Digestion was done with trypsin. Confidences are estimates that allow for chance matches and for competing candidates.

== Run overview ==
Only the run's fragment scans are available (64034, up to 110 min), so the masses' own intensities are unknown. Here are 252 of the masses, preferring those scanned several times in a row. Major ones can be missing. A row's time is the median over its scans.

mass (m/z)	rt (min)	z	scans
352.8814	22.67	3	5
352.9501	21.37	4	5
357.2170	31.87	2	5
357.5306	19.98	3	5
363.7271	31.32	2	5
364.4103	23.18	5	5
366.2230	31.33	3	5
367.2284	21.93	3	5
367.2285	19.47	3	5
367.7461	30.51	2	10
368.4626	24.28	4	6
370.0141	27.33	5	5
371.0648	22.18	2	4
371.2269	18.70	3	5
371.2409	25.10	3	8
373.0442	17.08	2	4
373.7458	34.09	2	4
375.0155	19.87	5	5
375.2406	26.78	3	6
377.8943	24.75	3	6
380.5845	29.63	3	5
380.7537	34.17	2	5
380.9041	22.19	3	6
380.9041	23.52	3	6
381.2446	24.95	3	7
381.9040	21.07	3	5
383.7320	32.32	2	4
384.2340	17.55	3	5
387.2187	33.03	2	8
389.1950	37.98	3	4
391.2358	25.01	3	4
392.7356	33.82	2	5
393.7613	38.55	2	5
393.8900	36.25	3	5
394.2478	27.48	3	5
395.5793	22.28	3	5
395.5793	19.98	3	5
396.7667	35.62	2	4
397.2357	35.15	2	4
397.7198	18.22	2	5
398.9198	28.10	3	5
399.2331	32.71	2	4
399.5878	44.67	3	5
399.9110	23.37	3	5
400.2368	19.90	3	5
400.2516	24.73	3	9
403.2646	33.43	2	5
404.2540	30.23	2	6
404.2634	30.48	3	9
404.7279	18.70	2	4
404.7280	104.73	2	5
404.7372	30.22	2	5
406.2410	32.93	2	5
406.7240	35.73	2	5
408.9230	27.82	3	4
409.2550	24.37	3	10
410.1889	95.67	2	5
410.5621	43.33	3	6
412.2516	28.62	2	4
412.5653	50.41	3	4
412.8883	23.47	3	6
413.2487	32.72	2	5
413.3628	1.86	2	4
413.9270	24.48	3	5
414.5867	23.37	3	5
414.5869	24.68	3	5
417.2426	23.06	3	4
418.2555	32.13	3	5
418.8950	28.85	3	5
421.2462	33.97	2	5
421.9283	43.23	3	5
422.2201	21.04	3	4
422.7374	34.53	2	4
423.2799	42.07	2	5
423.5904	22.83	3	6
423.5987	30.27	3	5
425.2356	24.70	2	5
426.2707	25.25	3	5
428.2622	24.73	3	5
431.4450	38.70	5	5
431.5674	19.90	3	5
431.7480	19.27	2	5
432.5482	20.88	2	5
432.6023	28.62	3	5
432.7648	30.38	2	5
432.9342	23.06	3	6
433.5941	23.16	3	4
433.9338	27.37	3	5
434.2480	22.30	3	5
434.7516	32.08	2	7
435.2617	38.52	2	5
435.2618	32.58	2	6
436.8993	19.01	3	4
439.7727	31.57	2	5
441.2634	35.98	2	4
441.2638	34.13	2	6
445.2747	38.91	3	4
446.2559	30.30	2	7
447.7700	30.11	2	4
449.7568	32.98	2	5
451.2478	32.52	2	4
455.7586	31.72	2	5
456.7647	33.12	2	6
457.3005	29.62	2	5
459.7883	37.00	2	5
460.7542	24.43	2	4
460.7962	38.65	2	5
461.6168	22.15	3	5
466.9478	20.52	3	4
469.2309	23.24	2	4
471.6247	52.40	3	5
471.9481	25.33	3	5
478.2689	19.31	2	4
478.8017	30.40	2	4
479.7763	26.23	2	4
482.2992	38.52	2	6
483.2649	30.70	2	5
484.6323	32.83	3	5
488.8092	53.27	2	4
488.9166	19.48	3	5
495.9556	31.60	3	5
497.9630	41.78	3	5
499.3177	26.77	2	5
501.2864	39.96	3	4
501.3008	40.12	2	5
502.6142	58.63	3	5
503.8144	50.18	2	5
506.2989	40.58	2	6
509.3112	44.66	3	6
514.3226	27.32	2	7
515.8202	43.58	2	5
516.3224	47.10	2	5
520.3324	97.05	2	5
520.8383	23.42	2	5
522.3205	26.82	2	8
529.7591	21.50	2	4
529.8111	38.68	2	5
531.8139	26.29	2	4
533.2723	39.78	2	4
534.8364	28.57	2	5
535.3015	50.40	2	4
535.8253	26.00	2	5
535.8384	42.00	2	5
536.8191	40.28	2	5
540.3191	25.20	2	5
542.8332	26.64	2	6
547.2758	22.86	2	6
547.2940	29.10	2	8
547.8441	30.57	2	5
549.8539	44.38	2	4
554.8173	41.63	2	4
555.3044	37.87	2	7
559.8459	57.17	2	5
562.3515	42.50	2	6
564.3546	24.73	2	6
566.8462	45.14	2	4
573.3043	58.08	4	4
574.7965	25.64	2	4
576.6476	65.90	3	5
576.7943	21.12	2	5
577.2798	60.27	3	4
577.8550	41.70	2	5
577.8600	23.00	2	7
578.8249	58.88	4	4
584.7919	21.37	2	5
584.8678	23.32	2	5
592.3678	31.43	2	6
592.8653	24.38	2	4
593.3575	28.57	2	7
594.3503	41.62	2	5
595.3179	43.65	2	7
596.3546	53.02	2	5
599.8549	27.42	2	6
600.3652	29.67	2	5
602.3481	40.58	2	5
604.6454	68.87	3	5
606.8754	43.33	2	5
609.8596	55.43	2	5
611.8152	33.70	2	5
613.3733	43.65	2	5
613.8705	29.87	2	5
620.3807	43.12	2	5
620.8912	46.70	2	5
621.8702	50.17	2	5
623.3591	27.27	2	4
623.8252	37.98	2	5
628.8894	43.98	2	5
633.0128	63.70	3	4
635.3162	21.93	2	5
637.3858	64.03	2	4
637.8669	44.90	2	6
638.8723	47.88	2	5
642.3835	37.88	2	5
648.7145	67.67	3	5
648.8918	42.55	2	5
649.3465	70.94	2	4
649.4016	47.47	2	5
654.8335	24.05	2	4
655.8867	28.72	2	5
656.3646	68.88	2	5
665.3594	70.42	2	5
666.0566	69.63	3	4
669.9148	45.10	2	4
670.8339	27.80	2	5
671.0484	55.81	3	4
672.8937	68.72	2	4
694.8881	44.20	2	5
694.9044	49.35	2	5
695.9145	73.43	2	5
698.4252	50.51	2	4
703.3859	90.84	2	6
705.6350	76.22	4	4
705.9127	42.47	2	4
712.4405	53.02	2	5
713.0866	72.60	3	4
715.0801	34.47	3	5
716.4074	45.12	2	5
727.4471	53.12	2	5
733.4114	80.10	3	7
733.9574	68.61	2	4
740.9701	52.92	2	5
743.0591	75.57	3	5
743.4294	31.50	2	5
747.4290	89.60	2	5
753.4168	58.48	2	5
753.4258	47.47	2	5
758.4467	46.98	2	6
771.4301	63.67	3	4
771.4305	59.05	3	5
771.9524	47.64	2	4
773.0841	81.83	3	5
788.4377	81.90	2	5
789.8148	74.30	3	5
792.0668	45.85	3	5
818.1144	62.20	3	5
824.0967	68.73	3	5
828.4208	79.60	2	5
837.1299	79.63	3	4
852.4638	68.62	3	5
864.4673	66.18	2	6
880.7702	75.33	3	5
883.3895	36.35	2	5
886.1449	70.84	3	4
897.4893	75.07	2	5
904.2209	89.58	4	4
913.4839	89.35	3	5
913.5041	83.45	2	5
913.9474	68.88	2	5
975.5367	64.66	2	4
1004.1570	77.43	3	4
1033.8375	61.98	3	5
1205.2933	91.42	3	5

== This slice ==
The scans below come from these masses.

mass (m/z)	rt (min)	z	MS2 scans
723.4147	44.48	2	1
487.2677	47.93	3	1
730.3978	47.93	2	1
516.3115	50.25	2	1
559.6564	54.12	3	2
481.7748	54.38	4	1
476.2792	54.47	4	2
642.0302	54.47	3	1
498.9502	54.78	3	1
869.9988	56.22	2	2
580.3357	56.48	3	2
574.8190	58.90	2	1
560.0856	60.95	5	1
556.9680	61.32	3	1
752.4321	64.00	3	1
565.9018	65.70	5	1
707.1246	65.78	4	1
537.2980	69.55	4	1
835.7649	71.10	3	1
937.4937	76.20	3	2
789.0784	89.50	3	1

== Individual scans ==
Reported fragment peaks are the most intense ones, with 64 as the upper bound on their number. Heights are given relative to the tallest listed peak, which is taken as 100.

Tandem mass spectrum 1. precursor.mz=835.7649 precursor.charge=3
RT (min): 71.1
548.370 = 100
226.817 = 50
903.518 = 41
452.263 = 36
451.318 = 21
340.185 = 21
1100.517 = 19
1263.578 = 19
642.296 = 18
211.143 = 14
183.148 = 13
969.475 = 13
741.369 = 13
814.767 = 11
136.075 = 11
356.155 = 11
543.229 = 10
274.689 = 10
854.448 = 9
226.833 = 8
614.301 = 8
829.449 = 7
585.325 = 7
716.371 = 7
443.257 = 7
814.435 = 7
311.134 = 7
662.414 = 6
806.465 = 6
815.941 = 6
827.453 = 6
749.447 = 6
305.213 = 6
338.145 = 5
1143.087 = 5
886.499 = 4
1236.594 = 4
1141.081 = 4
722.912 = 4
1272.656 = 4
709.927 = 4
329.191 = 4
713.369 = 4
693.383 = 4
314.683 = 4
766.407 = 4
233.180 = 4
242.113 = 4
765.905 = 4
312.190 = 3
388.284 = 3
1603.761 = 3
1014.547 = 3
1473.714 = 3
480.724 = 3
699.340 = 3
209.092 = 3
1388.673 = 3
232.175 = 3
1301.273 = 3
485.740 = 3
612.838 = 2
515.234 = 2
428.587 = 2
Assignment: GQYGHVVIDMYPLEPGSNPK[TMTpro] (confident, 99%)
Peak annotations: 548.370 is y2, 903.518 is y6, 452.263 is y6++, 451.318 is y1, 340.185 is int(PLE), 1100.517 is b10, 1263.578 is b11, 642.296 is b6, 211.143 is int(PL), 183.148 is int(PL-CO), 969.475 is b9, 741.369 is b7, 136.075 is immonium Y, 356.155 is int(PGSN), 543.229 is b5, 274.689 is y2++, 854.448 is b8, 614.301 is a6, 443.257 is y6-H2O++, 662.414 is y3, 806.465 is y5, 749.447 is y4, 305.213 is cleaved tag, 886.499 is y6-NH3, 713.369 is a7, 242.113 is int(PGS), 1014.547 is y7-H2O, 1473.714 is b13, 515.234 is a5

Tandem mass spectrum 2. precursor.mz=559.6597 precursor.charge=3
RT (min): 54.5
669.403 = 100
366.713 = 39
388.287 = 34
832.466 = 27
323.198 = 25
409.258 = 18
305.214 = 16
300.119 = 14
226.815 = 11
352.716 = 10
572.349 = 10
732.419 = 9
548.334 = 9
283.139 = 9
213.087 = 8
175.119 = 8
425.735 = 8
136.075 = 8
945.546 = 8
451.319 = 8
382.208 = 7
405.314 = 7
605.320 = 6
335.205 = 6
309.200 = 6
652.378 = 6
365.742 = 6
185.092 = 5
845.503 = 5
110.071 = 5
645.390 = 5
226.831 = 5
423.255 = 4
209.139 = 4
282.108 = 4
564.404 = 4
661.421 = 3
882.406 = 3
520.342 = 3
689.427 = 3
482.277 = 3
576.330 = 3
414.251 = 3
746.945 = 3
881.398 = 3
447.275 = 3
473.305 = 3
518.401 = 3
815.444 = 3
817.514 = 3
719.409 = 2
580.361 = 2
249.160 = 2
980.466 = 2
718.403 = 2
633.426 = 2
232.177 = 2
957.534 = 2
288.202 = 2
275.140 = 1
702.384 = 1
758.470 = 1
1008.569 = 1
Assignment: SPDK[TMTpro]IYPGQVLR (confident, 99%)
Peak annotations: 669.403 is y6, 366.713 is b4++, 832.466 is y7, 305.214 is cleaved tag, 300.119 is b3, 572.349 is y5, 732.419 is b4, 548.334 is int(DK[TMTpro]), 283.139 is int(PGQ), 213.087 is int(PD), 175.119 is y1, 136.075 is immonium Y, 945.546 is y8, 382.208 is int(PGQV), 335.205 is y6++, 652.378 is y6-NH3, 185.092 is b2, 845.503 is b5, 645.390 is int(PDK[TMTpro]), 423.255 is b5++, 282.108 is b3-H2O, 661.421 is int(DK[TMTpro]I), 520.342 is int(DK[TMTpro]-CO), 689.427 is y9++, 414.251 is b5-H2O++, 746.945 is y10++, 815.444 is y7-NH3, 817.514 is a5, 288.202 is y2, 758.470 is int(PDK[TMTpro]I), 1008.569 is b6

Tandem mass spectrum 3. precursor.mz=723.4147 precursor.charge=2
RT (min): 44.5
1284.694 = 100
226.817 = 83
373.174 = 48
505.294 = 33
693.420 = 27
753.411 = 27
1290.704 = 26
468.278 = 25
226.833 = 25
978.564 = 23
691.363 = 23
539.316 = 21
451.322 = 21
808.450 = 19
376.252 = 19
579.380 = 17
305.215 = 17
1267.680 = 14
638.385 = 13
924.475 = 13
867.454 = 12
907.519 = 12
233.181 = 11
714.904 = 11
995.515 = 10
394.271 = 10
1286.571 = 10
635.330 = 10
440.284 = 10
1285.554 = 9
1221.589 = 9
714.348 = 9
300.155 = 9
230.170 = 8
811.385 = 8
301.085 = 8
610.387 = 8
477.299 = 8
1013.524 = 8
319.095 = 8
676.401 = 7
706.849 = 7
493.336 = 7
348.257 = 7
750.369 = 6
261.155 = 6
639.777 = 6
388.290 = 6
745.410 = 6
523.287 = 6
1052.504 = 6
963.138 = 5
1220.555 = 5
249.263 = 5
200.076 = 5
Assignment: [TMTpro]-YAVDNGAK[TMTpro] (confident, 99%)
Peak annotations: 693.420 is y4, 753.411 is b4, 468.278 is b1, 978.564 is y7, 539.316 is b2, 451.322 is y1, 808.450 is y5, 579.380 is y3, 305.215 is cleaved tag, 638.385 is b3, 924.475 is b6, 867.454 is b5, 907.519 is y6, 714.904 is prec-NH3++, 995.515 is b7, 440.284 is a1, 610.387 is a3, 676.401 is y4-NH3

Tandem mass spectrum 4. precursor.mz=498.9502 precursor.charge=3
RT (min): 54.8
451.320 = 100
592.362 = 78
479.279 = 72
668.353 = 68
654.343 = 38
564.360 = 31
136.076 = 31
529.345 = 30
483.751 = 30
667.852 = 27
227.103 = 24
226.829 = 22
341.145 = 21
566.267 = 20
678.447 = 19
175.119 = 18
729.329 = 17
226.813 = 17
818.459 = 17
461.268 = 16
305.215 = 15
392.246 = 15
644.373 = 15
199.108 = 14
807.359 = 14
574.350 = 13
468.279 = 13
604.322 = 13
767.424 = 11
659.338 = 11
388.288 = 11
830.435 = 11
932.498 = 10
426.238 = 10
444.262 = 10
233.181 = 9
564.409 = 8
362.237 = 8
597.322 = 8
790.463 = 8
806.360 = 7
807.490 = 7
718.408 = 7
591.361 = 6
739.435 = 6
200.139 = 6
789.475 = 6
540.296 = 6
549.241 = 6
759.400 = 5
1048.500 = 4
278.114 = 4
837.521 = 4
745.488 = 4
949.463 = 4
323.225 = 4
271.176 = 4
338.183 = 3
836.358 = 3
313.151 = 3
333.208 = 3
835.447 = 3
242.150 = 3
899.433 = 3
Assignment: [TMTpro]-GFRADDIQIR (confident, 99%)
Peak annotations: 529.345 is y4, 483.751 is b6++, 175.119 is y1, 305.215 is cleaved tag, 644.373 is y5, 604.322 is b8++, 830.435 is y7, 426.238 is b5++, 362.237 is b1, 540.296 is b7++, 759.400 is y6, 949.463 is b6-NH3, 271.176 is y2-NH3, 333.208 is b3++

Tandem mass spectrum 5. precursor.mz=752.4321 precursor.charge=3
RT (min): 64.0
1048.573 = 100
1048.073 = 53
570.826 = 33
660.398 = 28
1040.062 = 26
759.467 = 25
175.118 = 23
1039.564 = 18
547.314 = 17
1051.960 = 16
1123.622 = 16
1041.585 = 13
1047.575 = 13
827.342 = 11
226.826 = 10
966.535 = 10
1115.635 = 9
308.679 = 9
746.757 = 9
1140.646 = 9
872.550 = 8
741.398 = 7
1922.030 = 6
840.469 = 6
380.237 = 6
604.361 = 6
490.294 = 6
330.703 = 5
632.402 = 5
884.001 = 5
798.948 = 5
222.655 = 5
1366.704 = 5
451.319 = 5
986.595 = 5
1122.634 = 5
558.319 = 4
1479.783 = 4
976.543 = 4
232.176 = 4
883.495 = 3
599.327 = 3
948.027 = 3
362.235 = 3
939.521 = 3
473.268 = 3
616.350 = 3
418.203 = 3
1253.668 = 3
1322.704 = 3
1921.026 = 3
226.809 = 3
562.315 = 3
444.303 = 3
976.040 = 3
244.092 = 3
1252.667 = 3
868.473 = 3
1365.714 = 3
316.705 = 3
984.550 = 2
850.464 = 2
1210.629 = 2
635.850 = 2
Assignment: [TMTpro]-GQGIVLNEPSVVAIRQDR (confident, 99%)
Peak annotations: 570.826 is y10++, 660.398 is b4, 759.467 is b5, 175.118 is y1, 547.314 is b3, 1123.622 is y10-NH3, 1115.635 is b8, 746.757 is prec-NH3+++, 1140.646 is y10, 872.550 is b6, 741.398 is y6-NH3, 840.469 is y7-NH3, 490.294 is b2, 632.402 is a4, 884.001 is y16++ M+1, 1366.704 is y12-NH3, 986.595 is b7, 1122.634 is y10-H2O, 1479.783 is y13-NH3, 883.495 is y16++, 362.235 is b1, 473.268 is b2-NH3, 418.203 is y3, 1253.668 is y11-NH3 M+1, 562.315 is y10-NH3++, 1252.667 is y11-NH3, 1365.714 is y12-H2O

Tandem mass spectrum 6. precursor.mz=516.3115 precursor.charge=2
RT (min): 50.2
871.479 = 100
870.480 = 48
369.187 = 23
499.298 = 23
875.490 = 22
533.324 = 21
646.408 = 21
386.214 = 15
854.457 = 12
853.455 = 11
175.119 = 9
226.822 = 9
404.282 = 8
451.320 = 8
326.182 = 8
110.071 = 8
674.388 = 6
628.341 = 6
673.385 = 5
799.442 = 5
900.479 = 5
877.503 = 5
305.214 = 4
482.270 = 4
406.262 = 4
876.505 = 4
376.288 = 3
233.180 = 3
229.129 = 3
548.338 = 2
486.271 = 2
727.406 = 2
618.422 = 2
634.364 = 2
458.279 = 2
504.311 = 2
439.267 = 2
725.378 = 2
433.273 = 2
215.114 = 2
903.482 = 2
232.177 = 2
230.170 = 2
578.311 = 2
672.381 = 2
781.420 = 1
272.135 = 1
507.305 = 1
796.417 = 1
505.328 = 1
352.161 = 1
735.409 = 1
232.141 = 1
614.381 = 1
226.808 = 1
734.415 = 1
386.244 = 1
Assignment: [TMTpro]-VELPGGR (probable, 95%)
Peak annotations: 369.187 is y4-NH3, 499.298 is y5, 533.324 is b2, 646.408 is b3, 386.214 is y4, 175.119 is y1, 404.282 is b1, 628.341 is y6, 305.214 is cleaved tag, 482.270 is y5-NH3, 376.288 is a1, 215.114 is y2-NH3, 272.135 is y3-NH3, 507.305 is prec-H2O++, 505.328 is a2, 232.141 is y2

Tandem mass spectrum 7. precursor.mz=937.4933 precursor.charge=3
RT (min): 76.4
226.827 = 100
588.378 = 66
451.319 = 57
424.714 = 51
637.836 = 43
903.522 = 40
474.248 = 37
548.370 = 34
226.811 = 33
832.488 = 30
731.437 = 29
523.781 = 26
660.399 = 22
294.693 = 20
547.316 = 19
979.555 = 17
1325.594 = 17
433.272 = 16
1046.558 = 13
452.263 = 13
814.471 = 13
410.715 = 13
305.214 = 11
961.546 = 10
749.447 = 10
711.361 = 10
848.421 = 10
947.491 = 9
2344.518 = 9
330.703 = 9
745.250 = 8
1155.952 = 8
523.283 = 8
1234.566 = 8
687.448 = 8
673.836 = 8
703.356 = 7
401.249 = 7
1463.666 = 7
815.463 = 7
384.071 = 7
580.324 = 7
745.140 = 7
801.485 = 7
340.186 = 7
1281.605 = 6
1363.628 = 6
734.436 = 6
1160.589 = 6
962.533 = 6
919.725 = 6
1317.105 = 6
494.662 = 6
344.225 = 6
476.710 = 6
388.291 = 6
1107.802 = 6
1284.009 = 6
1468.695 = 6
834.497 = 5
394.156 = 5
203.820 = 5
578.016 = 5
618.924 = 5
Against scan 1, this peptide measures about 305.19 Da heavier. Shared peaks include that scan's y1, y2, y4, y6 and y6++. Shifted by that mass: scan 1's b5 to 848.421, b6 to 947.491, b7 to 1046.558.
Assignment: [TMTpro]-GQ[Deamidated]YGHVVIDMYPLEPGSNPK[TMTpro] (probable, 95%)
Peak annotations: 451.319 is y1, 424.714 is b5++, 637.836 is b9++, 903.522 is y6, 474.248 is b6++, 548.370 is y2, 731.437 is y4-H2O, 523.781 is b7++, 1046.558 is b7, 452.263 is y6++, 305.214 is cleaved tag, 749.447 is y4, 711.361 is b4, 848.421 is b5, 947.491 is b6, 703.356 is b10++, 580.324 is b8++, 340.186 is int(PLE), 1160.589 is y18++

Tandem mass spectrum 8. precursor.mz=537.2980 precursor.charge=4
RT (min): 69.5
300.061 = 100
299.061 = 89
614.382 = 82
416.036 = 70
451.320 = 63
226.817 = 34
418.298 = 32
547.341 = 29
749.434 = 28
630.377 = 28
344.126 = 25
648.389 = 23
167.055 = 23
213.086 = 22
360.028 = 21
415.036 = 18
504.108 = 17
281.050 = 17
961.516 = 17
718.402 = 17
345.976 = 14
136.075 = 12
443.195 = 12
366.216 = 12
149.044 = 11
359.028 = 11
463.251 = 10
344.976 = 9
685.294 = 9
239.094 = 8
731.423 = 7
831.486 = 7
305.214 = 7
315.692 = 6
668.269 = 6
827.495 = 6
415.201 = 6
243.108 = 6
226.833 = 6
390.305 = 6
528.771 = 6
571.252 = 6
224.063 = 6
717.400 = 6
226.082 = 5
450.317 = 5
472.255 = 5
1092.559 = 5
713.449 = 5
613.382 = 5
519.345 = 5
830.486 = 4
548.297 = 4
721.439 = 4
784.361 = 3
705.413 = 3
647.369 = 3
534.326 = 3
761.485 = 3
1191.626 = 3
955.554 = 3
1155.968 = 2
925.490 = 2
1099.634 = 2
Assignment: [TMTpro]-IETTPDMVQNVYK[TMTpro] (confident, 98%)
Peak annotations: 614.382 is y2, 451.320 is y1, 418.298 is b1, 547.341 is b2, 749.434 is b4, 630.377 is b3-H2O, 344.126 is int(PDM), 648.389 is b3, 961.516 is b6, 136.075 is immonium Y, 443.195 is int(PDMV), 685.294 is int(PDMVQN), 731.423 is b4-H2O, 305.214 is cleaved tag, 827.495 is y4, 390.305 is a1, 571.252 is int(PDMVQ), 1092.559 is b7, 713.449 is y3, 519.345 is a2, 721.439 is a4, 1191.626 is b8, 955.554 is y5

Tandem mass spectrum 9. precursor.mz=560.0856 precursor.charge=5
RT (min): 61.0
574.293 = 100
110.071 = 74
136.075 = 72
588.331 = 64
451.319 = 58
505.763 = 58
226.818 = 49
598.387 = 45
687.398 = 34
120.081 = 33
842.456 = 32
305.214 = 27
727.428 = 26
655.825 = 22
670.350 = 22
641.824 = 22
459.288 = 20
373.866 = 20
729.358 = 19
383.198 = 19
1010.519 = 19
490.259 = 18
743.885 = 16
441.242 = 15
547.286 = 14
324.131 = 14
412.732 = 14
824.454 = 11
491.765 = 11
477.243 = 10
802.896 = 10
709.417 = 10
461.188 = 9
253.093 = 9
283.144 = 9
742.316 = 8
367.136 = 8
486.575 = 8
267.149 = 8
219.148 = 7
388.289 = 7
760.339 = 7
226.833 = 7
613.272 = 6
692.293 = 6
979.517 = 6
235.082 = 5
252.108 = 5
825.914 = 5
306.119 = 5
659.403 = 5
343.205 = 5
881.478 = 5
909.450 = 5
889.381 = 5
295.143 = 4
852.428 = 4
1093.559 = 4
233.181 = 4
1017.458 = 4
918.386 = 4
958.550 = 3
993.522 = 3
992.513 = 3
Assignment: [TMTpro]-PGEVHGEHYFFVNHDEFK[TMTpro] (confident, 99%)
Peak annotations: 574.293 is b8++, 110.071 is immonium H, 136.075 is immonium Y, 588.331 is b3, 451.319 is y1, 505.763 is b7++, 598.387 is y2, 687.398 is b4, 120.081 is immonium F, 842.456 is y4, 305.214 is cleaved tag, 727.428 is y3, 655.825 is b9++, 670.350 is y8++, 459.288 is b2, 729.358 is b10++, 383.198 is b8+++, 1010.519 is b7, 490.259 is y5++, 743.885 is y9++, 441.242 is b6++, 547.286 is y6++, 324.131 is int(HGE), 412.732 is b5++, 824.454 is b5, 802.896 is b11++, 709.417 is y3-H2O, 461.188 is int(HGEH), 253.093 is int(HD), 367.136 is int(NHD), 486.575 is b10+++, 267.149 is int(FF-CO), 979.517 is y5, 252.108 is int(NH), 306.119 is int(HGE-H2O), 659.403 is a4, 881.478 is b6, 909.450 is b13++, 295.143 is int(FF), 852.428 is b12++, 1093.559 is y6, 993.522 is b7-H2O M+1, 992.513 is b7-H2O

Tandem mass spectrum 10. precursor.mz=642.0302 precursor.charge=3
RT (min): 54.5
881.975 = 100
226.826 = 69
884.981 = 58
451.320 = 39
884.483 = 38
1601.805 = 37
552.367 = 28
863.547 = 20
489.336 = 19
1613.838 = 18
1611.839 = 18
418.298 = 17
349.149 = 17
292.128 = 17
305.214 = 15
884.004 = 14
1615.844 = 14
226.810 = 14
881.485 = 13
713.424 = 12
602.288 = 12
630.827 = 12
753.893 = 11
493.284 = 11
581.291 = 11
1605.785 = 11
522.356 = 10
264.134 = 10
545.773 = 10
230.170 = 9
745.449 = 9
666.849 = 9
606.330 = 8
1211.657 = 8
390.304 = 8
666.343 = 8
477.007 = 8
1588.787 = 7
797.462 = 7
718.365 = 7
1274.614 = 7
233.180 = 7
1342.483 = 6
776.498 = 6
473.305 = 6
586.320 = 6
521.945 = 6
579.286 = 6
Assignment: [TMTpro]-LAHSPEEAVAAAK[TMTpro], carrying a sodium ion in place of a proton (+21.982 Da) at an undetermined site (probable, 90%)
Peak annotations: 451.320 is y1, 489.336 is b2, 418.298 is b1, 305.214 is cleaved tag, 713.424 is b4, 630.827 is b9++, 753.893 is y12++, 493.284 is y7++, 581.291 is b8++, 522.356 is y2, 545.773 is b7++, 666.849 is b10++ M+1, 606.330 is y9++, 1211.657 is y9, 390.304 is a1, 666.343 is b10++, 718.365 is y11++

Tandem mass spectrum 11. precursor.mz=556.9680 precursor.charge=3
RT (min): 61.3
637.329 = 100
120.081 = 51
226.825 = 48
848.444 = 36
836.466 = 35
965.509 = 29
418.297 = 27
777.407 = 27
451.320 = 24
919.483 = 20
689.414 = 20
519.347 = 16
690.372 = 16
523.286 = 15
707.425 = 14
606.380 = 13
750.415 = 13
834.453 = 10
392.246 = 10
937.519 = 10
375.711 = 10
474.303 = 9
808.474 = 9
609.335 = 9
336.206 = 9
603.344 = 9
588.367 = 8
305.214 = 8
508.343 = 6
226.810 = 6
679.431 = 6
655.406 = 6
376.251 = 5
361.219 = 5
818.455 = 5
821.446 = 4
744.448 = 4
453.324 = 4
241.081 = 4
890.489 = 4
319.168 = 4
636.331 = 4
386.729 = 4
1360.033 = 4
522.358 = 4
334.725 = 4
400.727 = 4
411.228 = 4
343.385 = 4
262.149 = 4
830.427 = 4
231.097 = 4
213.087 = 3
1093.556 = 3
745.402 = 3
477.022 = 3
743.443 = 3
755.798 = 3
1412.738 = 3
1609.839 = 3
Assignment: [TMTpro]-SMNIAASSELVSR (confident, 99%)
Peak annotations: 637.329 is b3, 848.444 is y8, 777.407 is y7, 919.483 is y9, 690.372 is y6, 523.286 is b2, 750.415 is b4, 392.246 is b1, 474.303 is y4, 609.335 is a3, 603.344 is y5, 305.214 is cleaved tag, 361.219 is y3, 821.446 is b5, 262.149 is y2, 830.427 is y8-H2O

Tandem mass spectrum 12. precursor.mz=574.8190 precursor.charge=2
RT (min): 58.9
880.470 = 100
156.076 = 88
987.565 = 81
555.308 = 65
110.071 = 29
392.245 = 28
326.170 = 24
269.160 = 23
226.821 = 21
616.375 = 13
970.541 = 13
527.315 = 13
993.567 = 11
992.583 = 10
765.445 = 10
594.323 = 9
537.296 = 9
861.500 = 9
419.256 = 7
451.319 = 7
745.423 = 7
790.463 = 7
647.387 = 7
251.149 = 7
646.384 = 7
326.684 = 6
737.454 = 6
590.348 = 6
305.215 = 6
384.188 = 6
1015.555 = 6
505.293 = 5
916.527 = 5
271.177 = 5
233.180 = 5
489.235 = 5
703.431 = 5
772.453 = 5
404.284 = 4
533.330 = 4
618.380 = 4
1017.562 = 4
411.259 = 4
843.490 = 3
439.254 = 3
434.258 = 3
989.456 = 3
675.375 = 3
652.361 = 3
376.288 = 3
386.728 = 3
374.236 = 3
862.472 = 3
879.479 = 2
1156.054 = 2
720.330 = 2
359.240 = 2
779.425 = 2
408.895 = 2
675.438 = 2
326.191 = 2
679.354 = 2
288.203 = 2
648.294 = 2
Assignment: [TMTpro]-SYPLDIH (confident, 99%)
Peak annotations: 880.470 is b5, 156.076 is y1, 555.308 is b2, 110.071 is immonium H, 392.245 is b1, 326.170 is int(PLD), 269.160 is y2, 527.315 is a2, 765.445 is b4, 594.323 is y5, 537.296 is b2-H2O, 251.149 is y2-H2O, 737.454 is a4, 305.215 is cleaved tag, 384.188 is y3, 489.235 is int(YPLD), 439.254 is int(PLDI), 652.361 is b3

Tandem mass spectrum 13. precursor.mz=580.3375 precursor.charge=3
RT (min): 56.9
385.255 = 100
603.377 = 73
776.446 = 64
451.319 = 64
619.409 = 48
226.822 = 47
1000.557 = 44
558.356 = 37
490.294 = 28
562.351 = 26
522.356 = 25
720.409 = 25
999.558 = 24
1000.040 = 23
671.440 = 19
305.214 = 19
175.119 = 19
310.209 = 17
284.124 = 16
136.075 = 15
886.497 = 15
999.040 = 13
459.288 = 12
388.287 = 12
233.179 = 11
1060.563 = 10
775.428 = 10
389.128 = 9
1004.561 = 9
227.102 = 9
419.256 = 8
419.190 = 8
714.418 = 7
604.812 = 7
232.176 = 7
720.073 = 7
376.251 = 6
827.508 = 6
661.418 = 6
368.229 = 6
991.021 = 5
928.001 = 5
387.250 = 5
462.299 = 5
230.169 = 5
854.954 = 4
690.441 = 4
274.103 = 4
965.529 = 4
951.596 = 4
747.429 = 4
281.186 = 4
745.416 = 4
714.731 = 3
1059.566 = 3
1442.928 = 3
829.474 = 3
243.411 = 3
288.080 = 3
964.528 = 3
Assignment: [TMTpro]-NALPEGYAPAK[TMTpro] (confident, 99%)
Peak annotations: 603.377 is b3, 451.319 is y1, 619.409 is y3, 490.294 is b2, 522.356 is y2, 305.214 is cleaved tag, 310.209 is y3++, 284.124 is int(PEG), 136.075 is immonium Y, 886.497 is b6, 419.256 is b1, 462.299 is a2, 690.441 is y4, 829.474 is b5

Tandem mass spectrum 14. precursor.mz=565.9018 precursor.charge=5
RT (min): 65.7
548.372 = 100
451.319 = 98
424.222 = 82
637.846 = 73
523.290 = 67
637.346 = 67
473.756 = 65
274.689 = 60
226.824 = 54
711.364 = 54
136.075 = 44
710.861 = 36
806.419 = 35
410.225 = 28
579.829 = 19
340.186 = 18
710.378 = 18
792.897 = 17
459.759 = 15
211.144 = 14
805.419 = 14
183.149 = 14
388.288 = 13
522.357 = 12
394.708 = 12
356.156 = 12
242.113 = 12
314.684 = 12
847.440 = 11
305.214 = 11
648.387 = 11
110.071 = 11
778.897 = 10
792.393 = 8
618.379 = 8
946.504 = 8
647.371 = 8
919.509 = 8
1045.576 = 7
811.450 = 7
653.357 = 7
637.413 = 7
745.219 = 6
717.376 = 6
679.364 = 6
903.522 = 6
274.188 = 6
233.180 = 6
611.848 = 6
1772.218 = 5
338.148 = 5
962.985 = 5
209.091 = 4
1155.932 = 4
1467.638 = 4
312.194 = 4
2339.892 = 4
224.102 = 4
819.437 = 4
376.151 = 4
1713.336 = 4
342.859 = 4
Relative to scan 1, this peptide measures about 320.20 Da heavier. Shared peaks include scan 1's y1, y2, y2++ and y6.
Assignment: [TMTpro]-GQYGHVVIDM[Oxidation]YPLEPGSNPK[TMTpro] (confident, 99%)
Peak annotations: 548.372 is y2, 451.319 is y1, 424.222 is b5++, 637.846 is b9++ M+1, 523.290 is b7++, 637.346 is b9++, 473.756 is b6++, 274.689 is y2++, 711.364 is b10++ M+1, 136.075 is immonium Y, 710.861 is b10++, 579.829 is b8++, 340.186 is int(PLE), 710.378 is b4, 211.144 is int(PL), 183.149 is int(PL-CO), 356.156 is int(PGSN), 242.113 is int(PGS), 847.440 is b5, 305.214 is cleaved tag, 110.071 is immonium H, 792.393 is b11++, 946.504 is b6, 1045.576 is b7, 653.357 is b3, 903.522 is y6, 224.102 is int(PGS-H2O), 819.437 is a5, 376.151 is int(IDM[Oxidation])

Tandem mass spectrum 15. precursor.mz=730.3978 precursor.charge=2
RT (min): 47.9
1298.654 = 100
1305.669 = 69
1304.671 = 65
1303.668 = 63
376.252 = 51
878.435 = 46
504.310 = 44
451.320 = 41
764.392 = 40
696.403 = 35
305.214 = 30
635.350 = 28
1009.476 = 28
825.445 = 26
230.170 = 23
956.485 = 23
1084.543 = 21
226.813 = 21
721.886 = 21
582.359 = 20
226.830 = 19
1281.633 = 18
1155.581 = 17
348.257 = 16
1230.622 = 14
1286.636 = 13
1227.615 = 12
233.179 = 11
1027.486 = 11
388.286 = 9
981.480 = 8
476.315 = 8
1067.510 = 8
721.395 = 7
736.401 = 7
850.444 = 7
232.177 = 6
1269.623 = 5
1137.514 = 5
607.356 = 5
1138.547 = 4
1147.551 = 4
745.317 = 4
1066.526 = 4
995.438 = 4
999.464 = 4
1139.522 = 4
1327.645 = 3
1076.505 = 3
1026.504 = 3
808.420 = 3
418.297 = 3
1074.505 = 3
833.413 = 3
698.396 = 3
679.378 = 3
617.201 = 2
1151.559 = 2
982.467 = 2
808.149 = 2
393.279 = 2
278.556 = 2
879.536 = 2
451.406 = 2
Assignment: [TMTpro]-AQMENMK[TMTpro] (confident, 99%)
Peak annotations: 376.252 is b1, 878.435 is b5, 504.310 is b2, 451.320 is y1, 764.392 is b4, 696.403 is y3, 305.214 is cleaved tag, 635.350 is b3, 1009.476 is b6, 825.445 is y4, 956.485 is y5, 1084.543 is y6, 721.886 is prec-NH3++, 582.359 is y2, 348.257 is a1, 981.480 is a6, 476.315 is a2, 1067.510 is y6-NH3, 721.395 is prec-H2O++, 736.401 is a4, 850.444 is a5, 607.356 is a3, 1066.526 is y6-H2O, 808.420 is y4-NH3, 679.378 is y3-NH3

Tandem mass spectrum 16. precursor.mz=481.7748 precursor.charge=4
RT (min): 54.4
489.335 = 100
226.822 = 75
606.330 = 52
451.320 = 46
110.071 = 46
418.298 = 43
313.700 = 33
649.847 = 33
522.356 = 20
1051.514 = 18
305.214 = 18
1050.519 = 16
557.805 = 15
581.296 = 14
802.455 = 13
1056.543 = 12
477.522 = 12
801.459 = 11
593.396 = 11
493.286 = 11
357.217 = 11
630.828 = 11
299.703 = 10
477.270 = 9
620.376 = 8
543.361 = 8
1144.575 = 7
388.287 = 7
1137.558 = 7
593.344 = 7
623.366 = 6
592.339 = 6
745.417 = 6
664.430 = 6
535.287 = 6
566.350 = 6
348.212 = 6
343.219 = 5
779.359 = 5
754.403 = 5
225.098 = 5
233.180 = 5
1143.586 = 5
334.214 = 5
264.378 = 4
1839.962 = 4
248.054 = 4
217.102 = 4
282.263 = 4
Same neutral mass as scan 10, at another charge and at about the same time. Shared peaks include that scan's b1, b2, b8++, b9++, y1, y2, y7++ and y9++.
Assignment: [TMTpro]-LAHSPEEAVAAAK[TMTpro], carrying a sodium ion in place of a proton (+21.982 Da) at an undetermined site (probable, 90%)
Peak annotations: 489.335 is b2, 606.330 is y9++, 451.320 is y1, 110.071 is immonium H, 418.298 is b1, 313.700 is b3++, 649.847 is y10++, 522.356 is y2, 305.214 is cleaved tag, 557.805 is y8++, 581.296 is b8++, 477.522 is prec-NH3++++, 593.396 is y3, 493.286 is y7++, 357.217 is b4++, 630.828 is b9++, 477.270 is prec-H2O++++, 664.430 is y4, 348.212 is b4-H2O++, 225.098 is int(HS)

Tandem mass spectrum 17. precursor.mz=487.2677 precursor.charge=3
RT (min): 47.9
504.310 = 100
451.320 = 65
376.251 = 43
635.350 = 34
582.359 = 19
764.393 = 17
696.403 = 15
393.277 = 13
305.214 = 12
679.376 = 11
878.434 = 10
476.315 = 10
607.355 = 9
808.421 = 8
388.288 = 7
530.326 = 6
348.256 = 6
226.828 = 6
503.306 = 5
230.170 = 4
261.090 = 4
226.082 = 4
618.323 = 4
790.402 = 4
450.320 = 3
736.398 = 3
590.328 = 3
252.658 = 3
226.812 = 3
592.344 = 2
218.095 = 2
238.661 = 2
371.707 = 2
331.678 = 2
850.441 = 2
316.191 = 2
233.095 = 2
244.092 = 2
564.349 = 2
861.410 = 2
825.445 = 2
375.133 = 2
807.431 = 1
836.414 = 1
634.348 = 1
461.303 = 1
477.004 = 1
Same neutral mass as scan 15, in a different charge state and at about the same time. Shared peaks include that scan's b2, b3, b4, b5, y1, y2, y3 and y4.
Assignment: [TMTpro]-AQMENMK[TMTpro] (confident, 99%)
Peak annotations: 504.310 is b2, 451.320 is y1, 376.251 is b1, 635.350 is b3, 582.359 is y2, 764.393 is b4, 696.403 is y3, 305.214 is cleaved tag, 679.376 is y3-NH3, 878.434 is b5, 476.315 is a2, 607.355 is a3, 808.421 is y4-NH3, 348.256 is a1, 261.090 is int(ME), 226.082 is int(EN-H2O), 618.323 is b3-NH3, 736.398 is a4, 850.441 is a5, 233.095 is int(ME-CO), 244.092 is int(EN), 564.349 is y2-H2O, 861.410 is b5-NH3, 825.445 is y4, 375.133 is int(MEN), 807.431 is y4-H2O

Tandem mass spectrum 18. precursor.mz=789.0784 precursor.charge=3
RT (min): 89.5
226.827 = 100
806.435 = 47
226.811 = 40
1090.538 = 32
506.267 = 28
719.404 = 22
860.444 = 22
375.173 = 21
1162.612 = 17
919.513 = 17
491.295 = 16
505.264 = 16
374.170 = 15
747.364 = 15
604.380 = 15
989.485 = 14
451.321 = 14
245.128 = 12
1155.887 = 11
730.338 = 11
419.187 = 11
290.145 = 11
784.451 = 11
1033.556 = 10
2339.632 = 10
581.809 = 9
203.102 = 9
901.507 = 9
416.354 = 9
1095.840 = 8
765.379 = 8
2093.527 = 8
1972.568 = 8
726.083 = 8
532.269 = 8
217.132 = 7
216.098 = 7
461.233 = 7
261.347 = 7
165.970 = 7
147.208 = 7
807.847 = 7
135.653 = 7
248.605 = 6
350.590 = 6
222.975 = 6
Assignment: [TMTpro]-WIDSINELTELNTIEDR (confident, 99%)
Peak annotations: 806.435 is b4, 1090.538 is y9, 719.404 is b3, 860.444 is y7, 1162.612 is b7, 919.513 is b5, 491.295 is b1, 747.364 is y6, 604.380 is b2, 989.485 is y8, 730.338 is y6-NH3, 419.187 is y3, 290.145 is y2, 1033.556 is b6, 901.507 is b5-H2O, 532.269 is y4

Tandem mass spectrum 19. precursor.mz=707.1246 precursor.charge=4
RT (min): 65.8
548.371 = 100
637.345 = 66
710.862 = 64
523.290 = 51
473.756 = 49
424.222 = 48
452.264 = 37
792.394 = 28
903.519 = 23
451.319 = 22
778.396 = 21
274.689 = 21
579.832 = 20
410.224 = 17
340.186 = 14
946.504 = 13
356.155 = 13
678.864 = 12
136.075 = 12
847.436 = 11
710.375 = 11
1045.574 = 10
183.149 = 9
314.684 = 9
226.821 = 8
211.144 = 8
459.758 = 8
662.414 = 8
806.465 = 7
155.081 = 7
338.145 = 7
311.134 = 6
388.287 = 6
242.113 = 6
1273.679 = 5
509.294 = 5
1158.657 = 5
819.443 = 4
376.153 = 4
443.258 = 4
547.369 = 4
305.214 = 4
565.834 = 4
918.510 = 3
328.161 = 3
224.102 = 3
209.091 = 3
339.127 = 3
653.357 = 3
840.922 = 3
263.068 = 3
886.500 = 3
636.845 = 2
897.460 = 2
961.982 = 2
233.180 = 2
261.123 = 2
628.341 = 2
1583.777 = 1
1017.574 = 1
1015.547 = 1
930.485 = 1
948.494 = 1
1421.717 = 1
The same neutral mass as scan 14, in a different charge state and at about the same time. The peaks in common include that scan's b8++, b9++, b10++, b11++, y1, y2, y2++ and y6.
Assignment: [TMTpro]-GQYGHVVIDM[Oxidation]YPLEPGSNPK[TMTpro] (confident, 99%)
Peak annotations: 548.371 is y2, 637.345 is b9++, 710.862 is b10++, 523.290 is b7++, 473.756 is b6++, 424.222 is b5++, 452.264 is y6++, 792.394 is b11++, 903.519 is y6, 451.319 is y1, 274.689 is y2++, 579.832 is b8++, 340.186 is int(PLE), 946.504 is b6, 356.155 is int(PGSN), 136.075 is immonium Y, 847.436 is b5, 710.375 is b4, 1045.574 is b7, 183.149 is int(PL-CO), 211.144 is int(PL), 662.414 is y3, 806.465 is y5, 155.081 is int(PG), 242.113 is int(PGS), 1273.679 is b9, 1158.657 is b8, 819.443 is a5, 376.153 is int(IDM[Oxidation]), 443.258 is y6-H2O++, 305.214 is cleaved tag, 918.510 is a6, 224.102 is int(PGS-H2O), 653.357 is b3, 840.922 is b12++, 263.068 is int(DM[Oxidation]), 886.500 is y6-NH3, 897.460 is b13++, 961.982 is b14++, 261.123 is int(YP), 628.341 is b9-H2O++, 1583.777 is b11, 1017.574 is a7

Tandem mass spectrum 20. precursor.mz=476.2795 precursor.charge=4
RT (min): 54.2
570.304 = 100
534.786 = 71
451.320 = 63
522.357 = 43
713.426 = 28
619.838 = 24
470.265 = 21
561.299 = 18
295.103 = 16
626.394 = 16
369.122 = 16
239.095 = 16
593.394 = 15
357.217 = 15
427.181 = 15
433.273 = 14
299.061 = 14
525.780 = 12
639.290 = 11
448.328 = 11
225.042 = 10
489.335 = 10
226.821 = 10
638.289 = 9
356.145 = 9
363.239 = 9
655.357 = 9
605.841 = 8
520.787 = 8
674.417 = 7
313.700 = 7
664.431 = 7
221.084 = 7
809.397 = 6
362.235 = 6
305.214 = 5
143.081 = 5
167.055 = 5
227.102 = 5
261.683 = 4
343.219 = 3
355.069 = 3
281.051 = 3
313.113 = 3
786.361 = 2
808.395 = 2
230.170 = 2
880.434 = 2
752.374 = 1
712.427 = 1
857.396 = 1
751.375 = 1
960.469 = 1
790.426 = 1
Relative to scan 10, the neutral mass is about 21.98 Da lighter. Shared peaks include scan 10's b2, b4, y1 and y2. Shifted by that mass, divided by the ion's charge: that scan's b7++ to 534.786, b8++ to 570.304, b9++ to 619.838, b10++ to 655.357.
Assignment: [TMTpro]-LAHSPEEAVAAAK[TMTpro] (confident, 99%)
Peak annotations: 570.304 is b8++, 534.786 is b7++, 451.320 is y1, 522.357 is y2, 713.426 is b4, 619.838 is b9++, 470.265 is b6++, 561.299 is b8-H2O++, 626.394 is b3, 593.394 is y3, 357.217 is b4++, 427.181 is int(PEEA), 525.780 is b7-H2O++, 489.335 is b2, 356.145 is int(PEE), 655.357 is b10++, 313.700 is b3++, 664.431 is y4, 305.214 is cleaved tag, 143.081 is int(AA), 227.102 is int(PE), 261.683 is y2++

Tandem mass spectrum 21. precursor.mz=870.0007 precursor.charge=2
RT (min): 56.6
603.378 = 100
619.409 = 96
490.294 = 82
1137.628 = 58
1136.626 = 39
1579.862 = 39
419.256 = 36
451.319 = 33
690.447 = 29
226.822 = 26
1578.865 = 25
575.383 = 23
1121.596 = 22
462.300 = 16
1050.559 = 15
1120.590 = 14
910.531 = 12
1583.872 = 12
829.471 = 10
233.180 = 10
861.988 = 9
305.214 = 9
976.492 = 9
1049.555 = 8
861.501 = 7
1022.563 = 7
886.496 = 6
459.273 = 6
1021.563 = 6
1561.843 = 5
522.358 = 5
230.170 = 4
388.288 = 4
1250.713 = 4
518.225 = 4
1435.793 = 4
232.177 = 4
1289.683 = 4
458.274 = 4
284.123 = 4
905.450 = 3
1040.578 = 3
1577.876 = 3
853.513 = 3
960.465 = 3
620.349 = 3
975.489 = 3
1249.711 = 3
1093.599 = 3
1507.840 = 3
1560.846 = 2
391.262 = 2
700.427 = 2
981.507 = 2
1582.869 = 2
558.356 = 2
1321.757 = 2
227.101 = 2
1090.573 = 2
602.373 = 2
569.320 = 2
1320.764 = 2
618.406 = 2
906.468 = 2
Same neutral mass as scan 13, at another charge and at about the same time. The peaks in common include scan 13's b2, b3, b5, b6, y1, y2, y3 and y4.
Assignment: [TMTpro]-NALPEGYAPAK[TMTpro] (confident, 99%)
Peak annotations: 603.378 is b3, 619.409 is y3, 490.294 is b2, 1136.626 is y8, 419.256 is b1, 451.319 is y1, 690.447 is y4, 575.383 is a3, 462.300 is a2, 1120.590 is b8, 910.531 is y6, 829.471 is b5, 305.214 is cleaved tag, 1049.555 is b7, 1022.563 is y7-H2O M+1, 886.496 is b6, 1021.563 is y7-H2O, 522.358 is y2, 518.225 is int(PEGYA), 284.123 is int(PEG), 853.513 is y5, 1249.711 is y9, 391.262 is a1, 700.427 is b4, 227.101 is int(PE)

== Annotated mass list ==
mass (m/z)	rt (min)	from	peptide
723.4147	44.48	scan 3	[TMTpro]-YAVDNGAK[TMTpro]
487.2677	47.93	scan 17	[TMTpro]-AQMENMK[TMTpro]
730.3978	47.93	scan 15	[TMTpro]-AQMENMK[TMTpro]
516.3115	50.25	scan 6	[TMTpro]-VELPGGR
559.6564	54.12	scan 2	SPDK[TMTpro]IYPGQVLR
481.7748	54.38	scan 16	[TMTpro]-LAHSPEEAVAAAK[TMTpro] + a sodium ion in place of a proton (+21.982 Da) (site open)
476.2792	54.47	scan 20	[TMTpro]-LAHSPEEAVAAAK[TMTpro]
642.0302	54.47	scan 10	[TMTpro]-LAHSPEEAVAAAK[TMTpro] plus a sodium ion in place of a proton (+21.982 Da), site not determined
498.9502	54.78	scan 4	[TMTpro]-GFRADDIQIR
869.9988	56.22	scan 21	[TMTpro]-NALPEGYAPAK[TMTpro]
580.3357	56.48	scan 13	[TMTpro]-NALPEGYAPAK[TMTpro]
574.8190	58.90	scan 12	[TMTpro]-SYPLDIH
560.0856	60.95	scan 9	[TMTpro]-PGEVHGEHYFFVNHDEFK[TMTpro]
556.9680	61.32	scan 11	[TMTpro]-SMNIAASSELVSR
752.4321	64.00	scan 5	[TMTpro]-GQGIVLNEPSVVAIRQDR
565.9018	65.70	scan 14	[TMTpro]-GQYGHVVIDM[Oxidation]YPLEPGSNPK[TMTpro]
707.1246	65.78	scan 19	[TMTpro]-GQYGHVVIDM[Oxidation]YPLEPGSNPK[TMTpro]
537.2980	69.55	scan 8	[TMTpro]-IETTPDMVQNVYK[TMTpro]
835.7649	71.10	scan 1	GQYGHVVIDMYPLEPGSNPK[TMTpro]
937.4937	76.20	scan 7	[TMTpro]-GQ[Deamidated]YGHVVIDMYPLEPGSNPK[TMTpro]
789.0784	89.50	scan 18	[TMTpro]-WIDSINELTELNTIEDR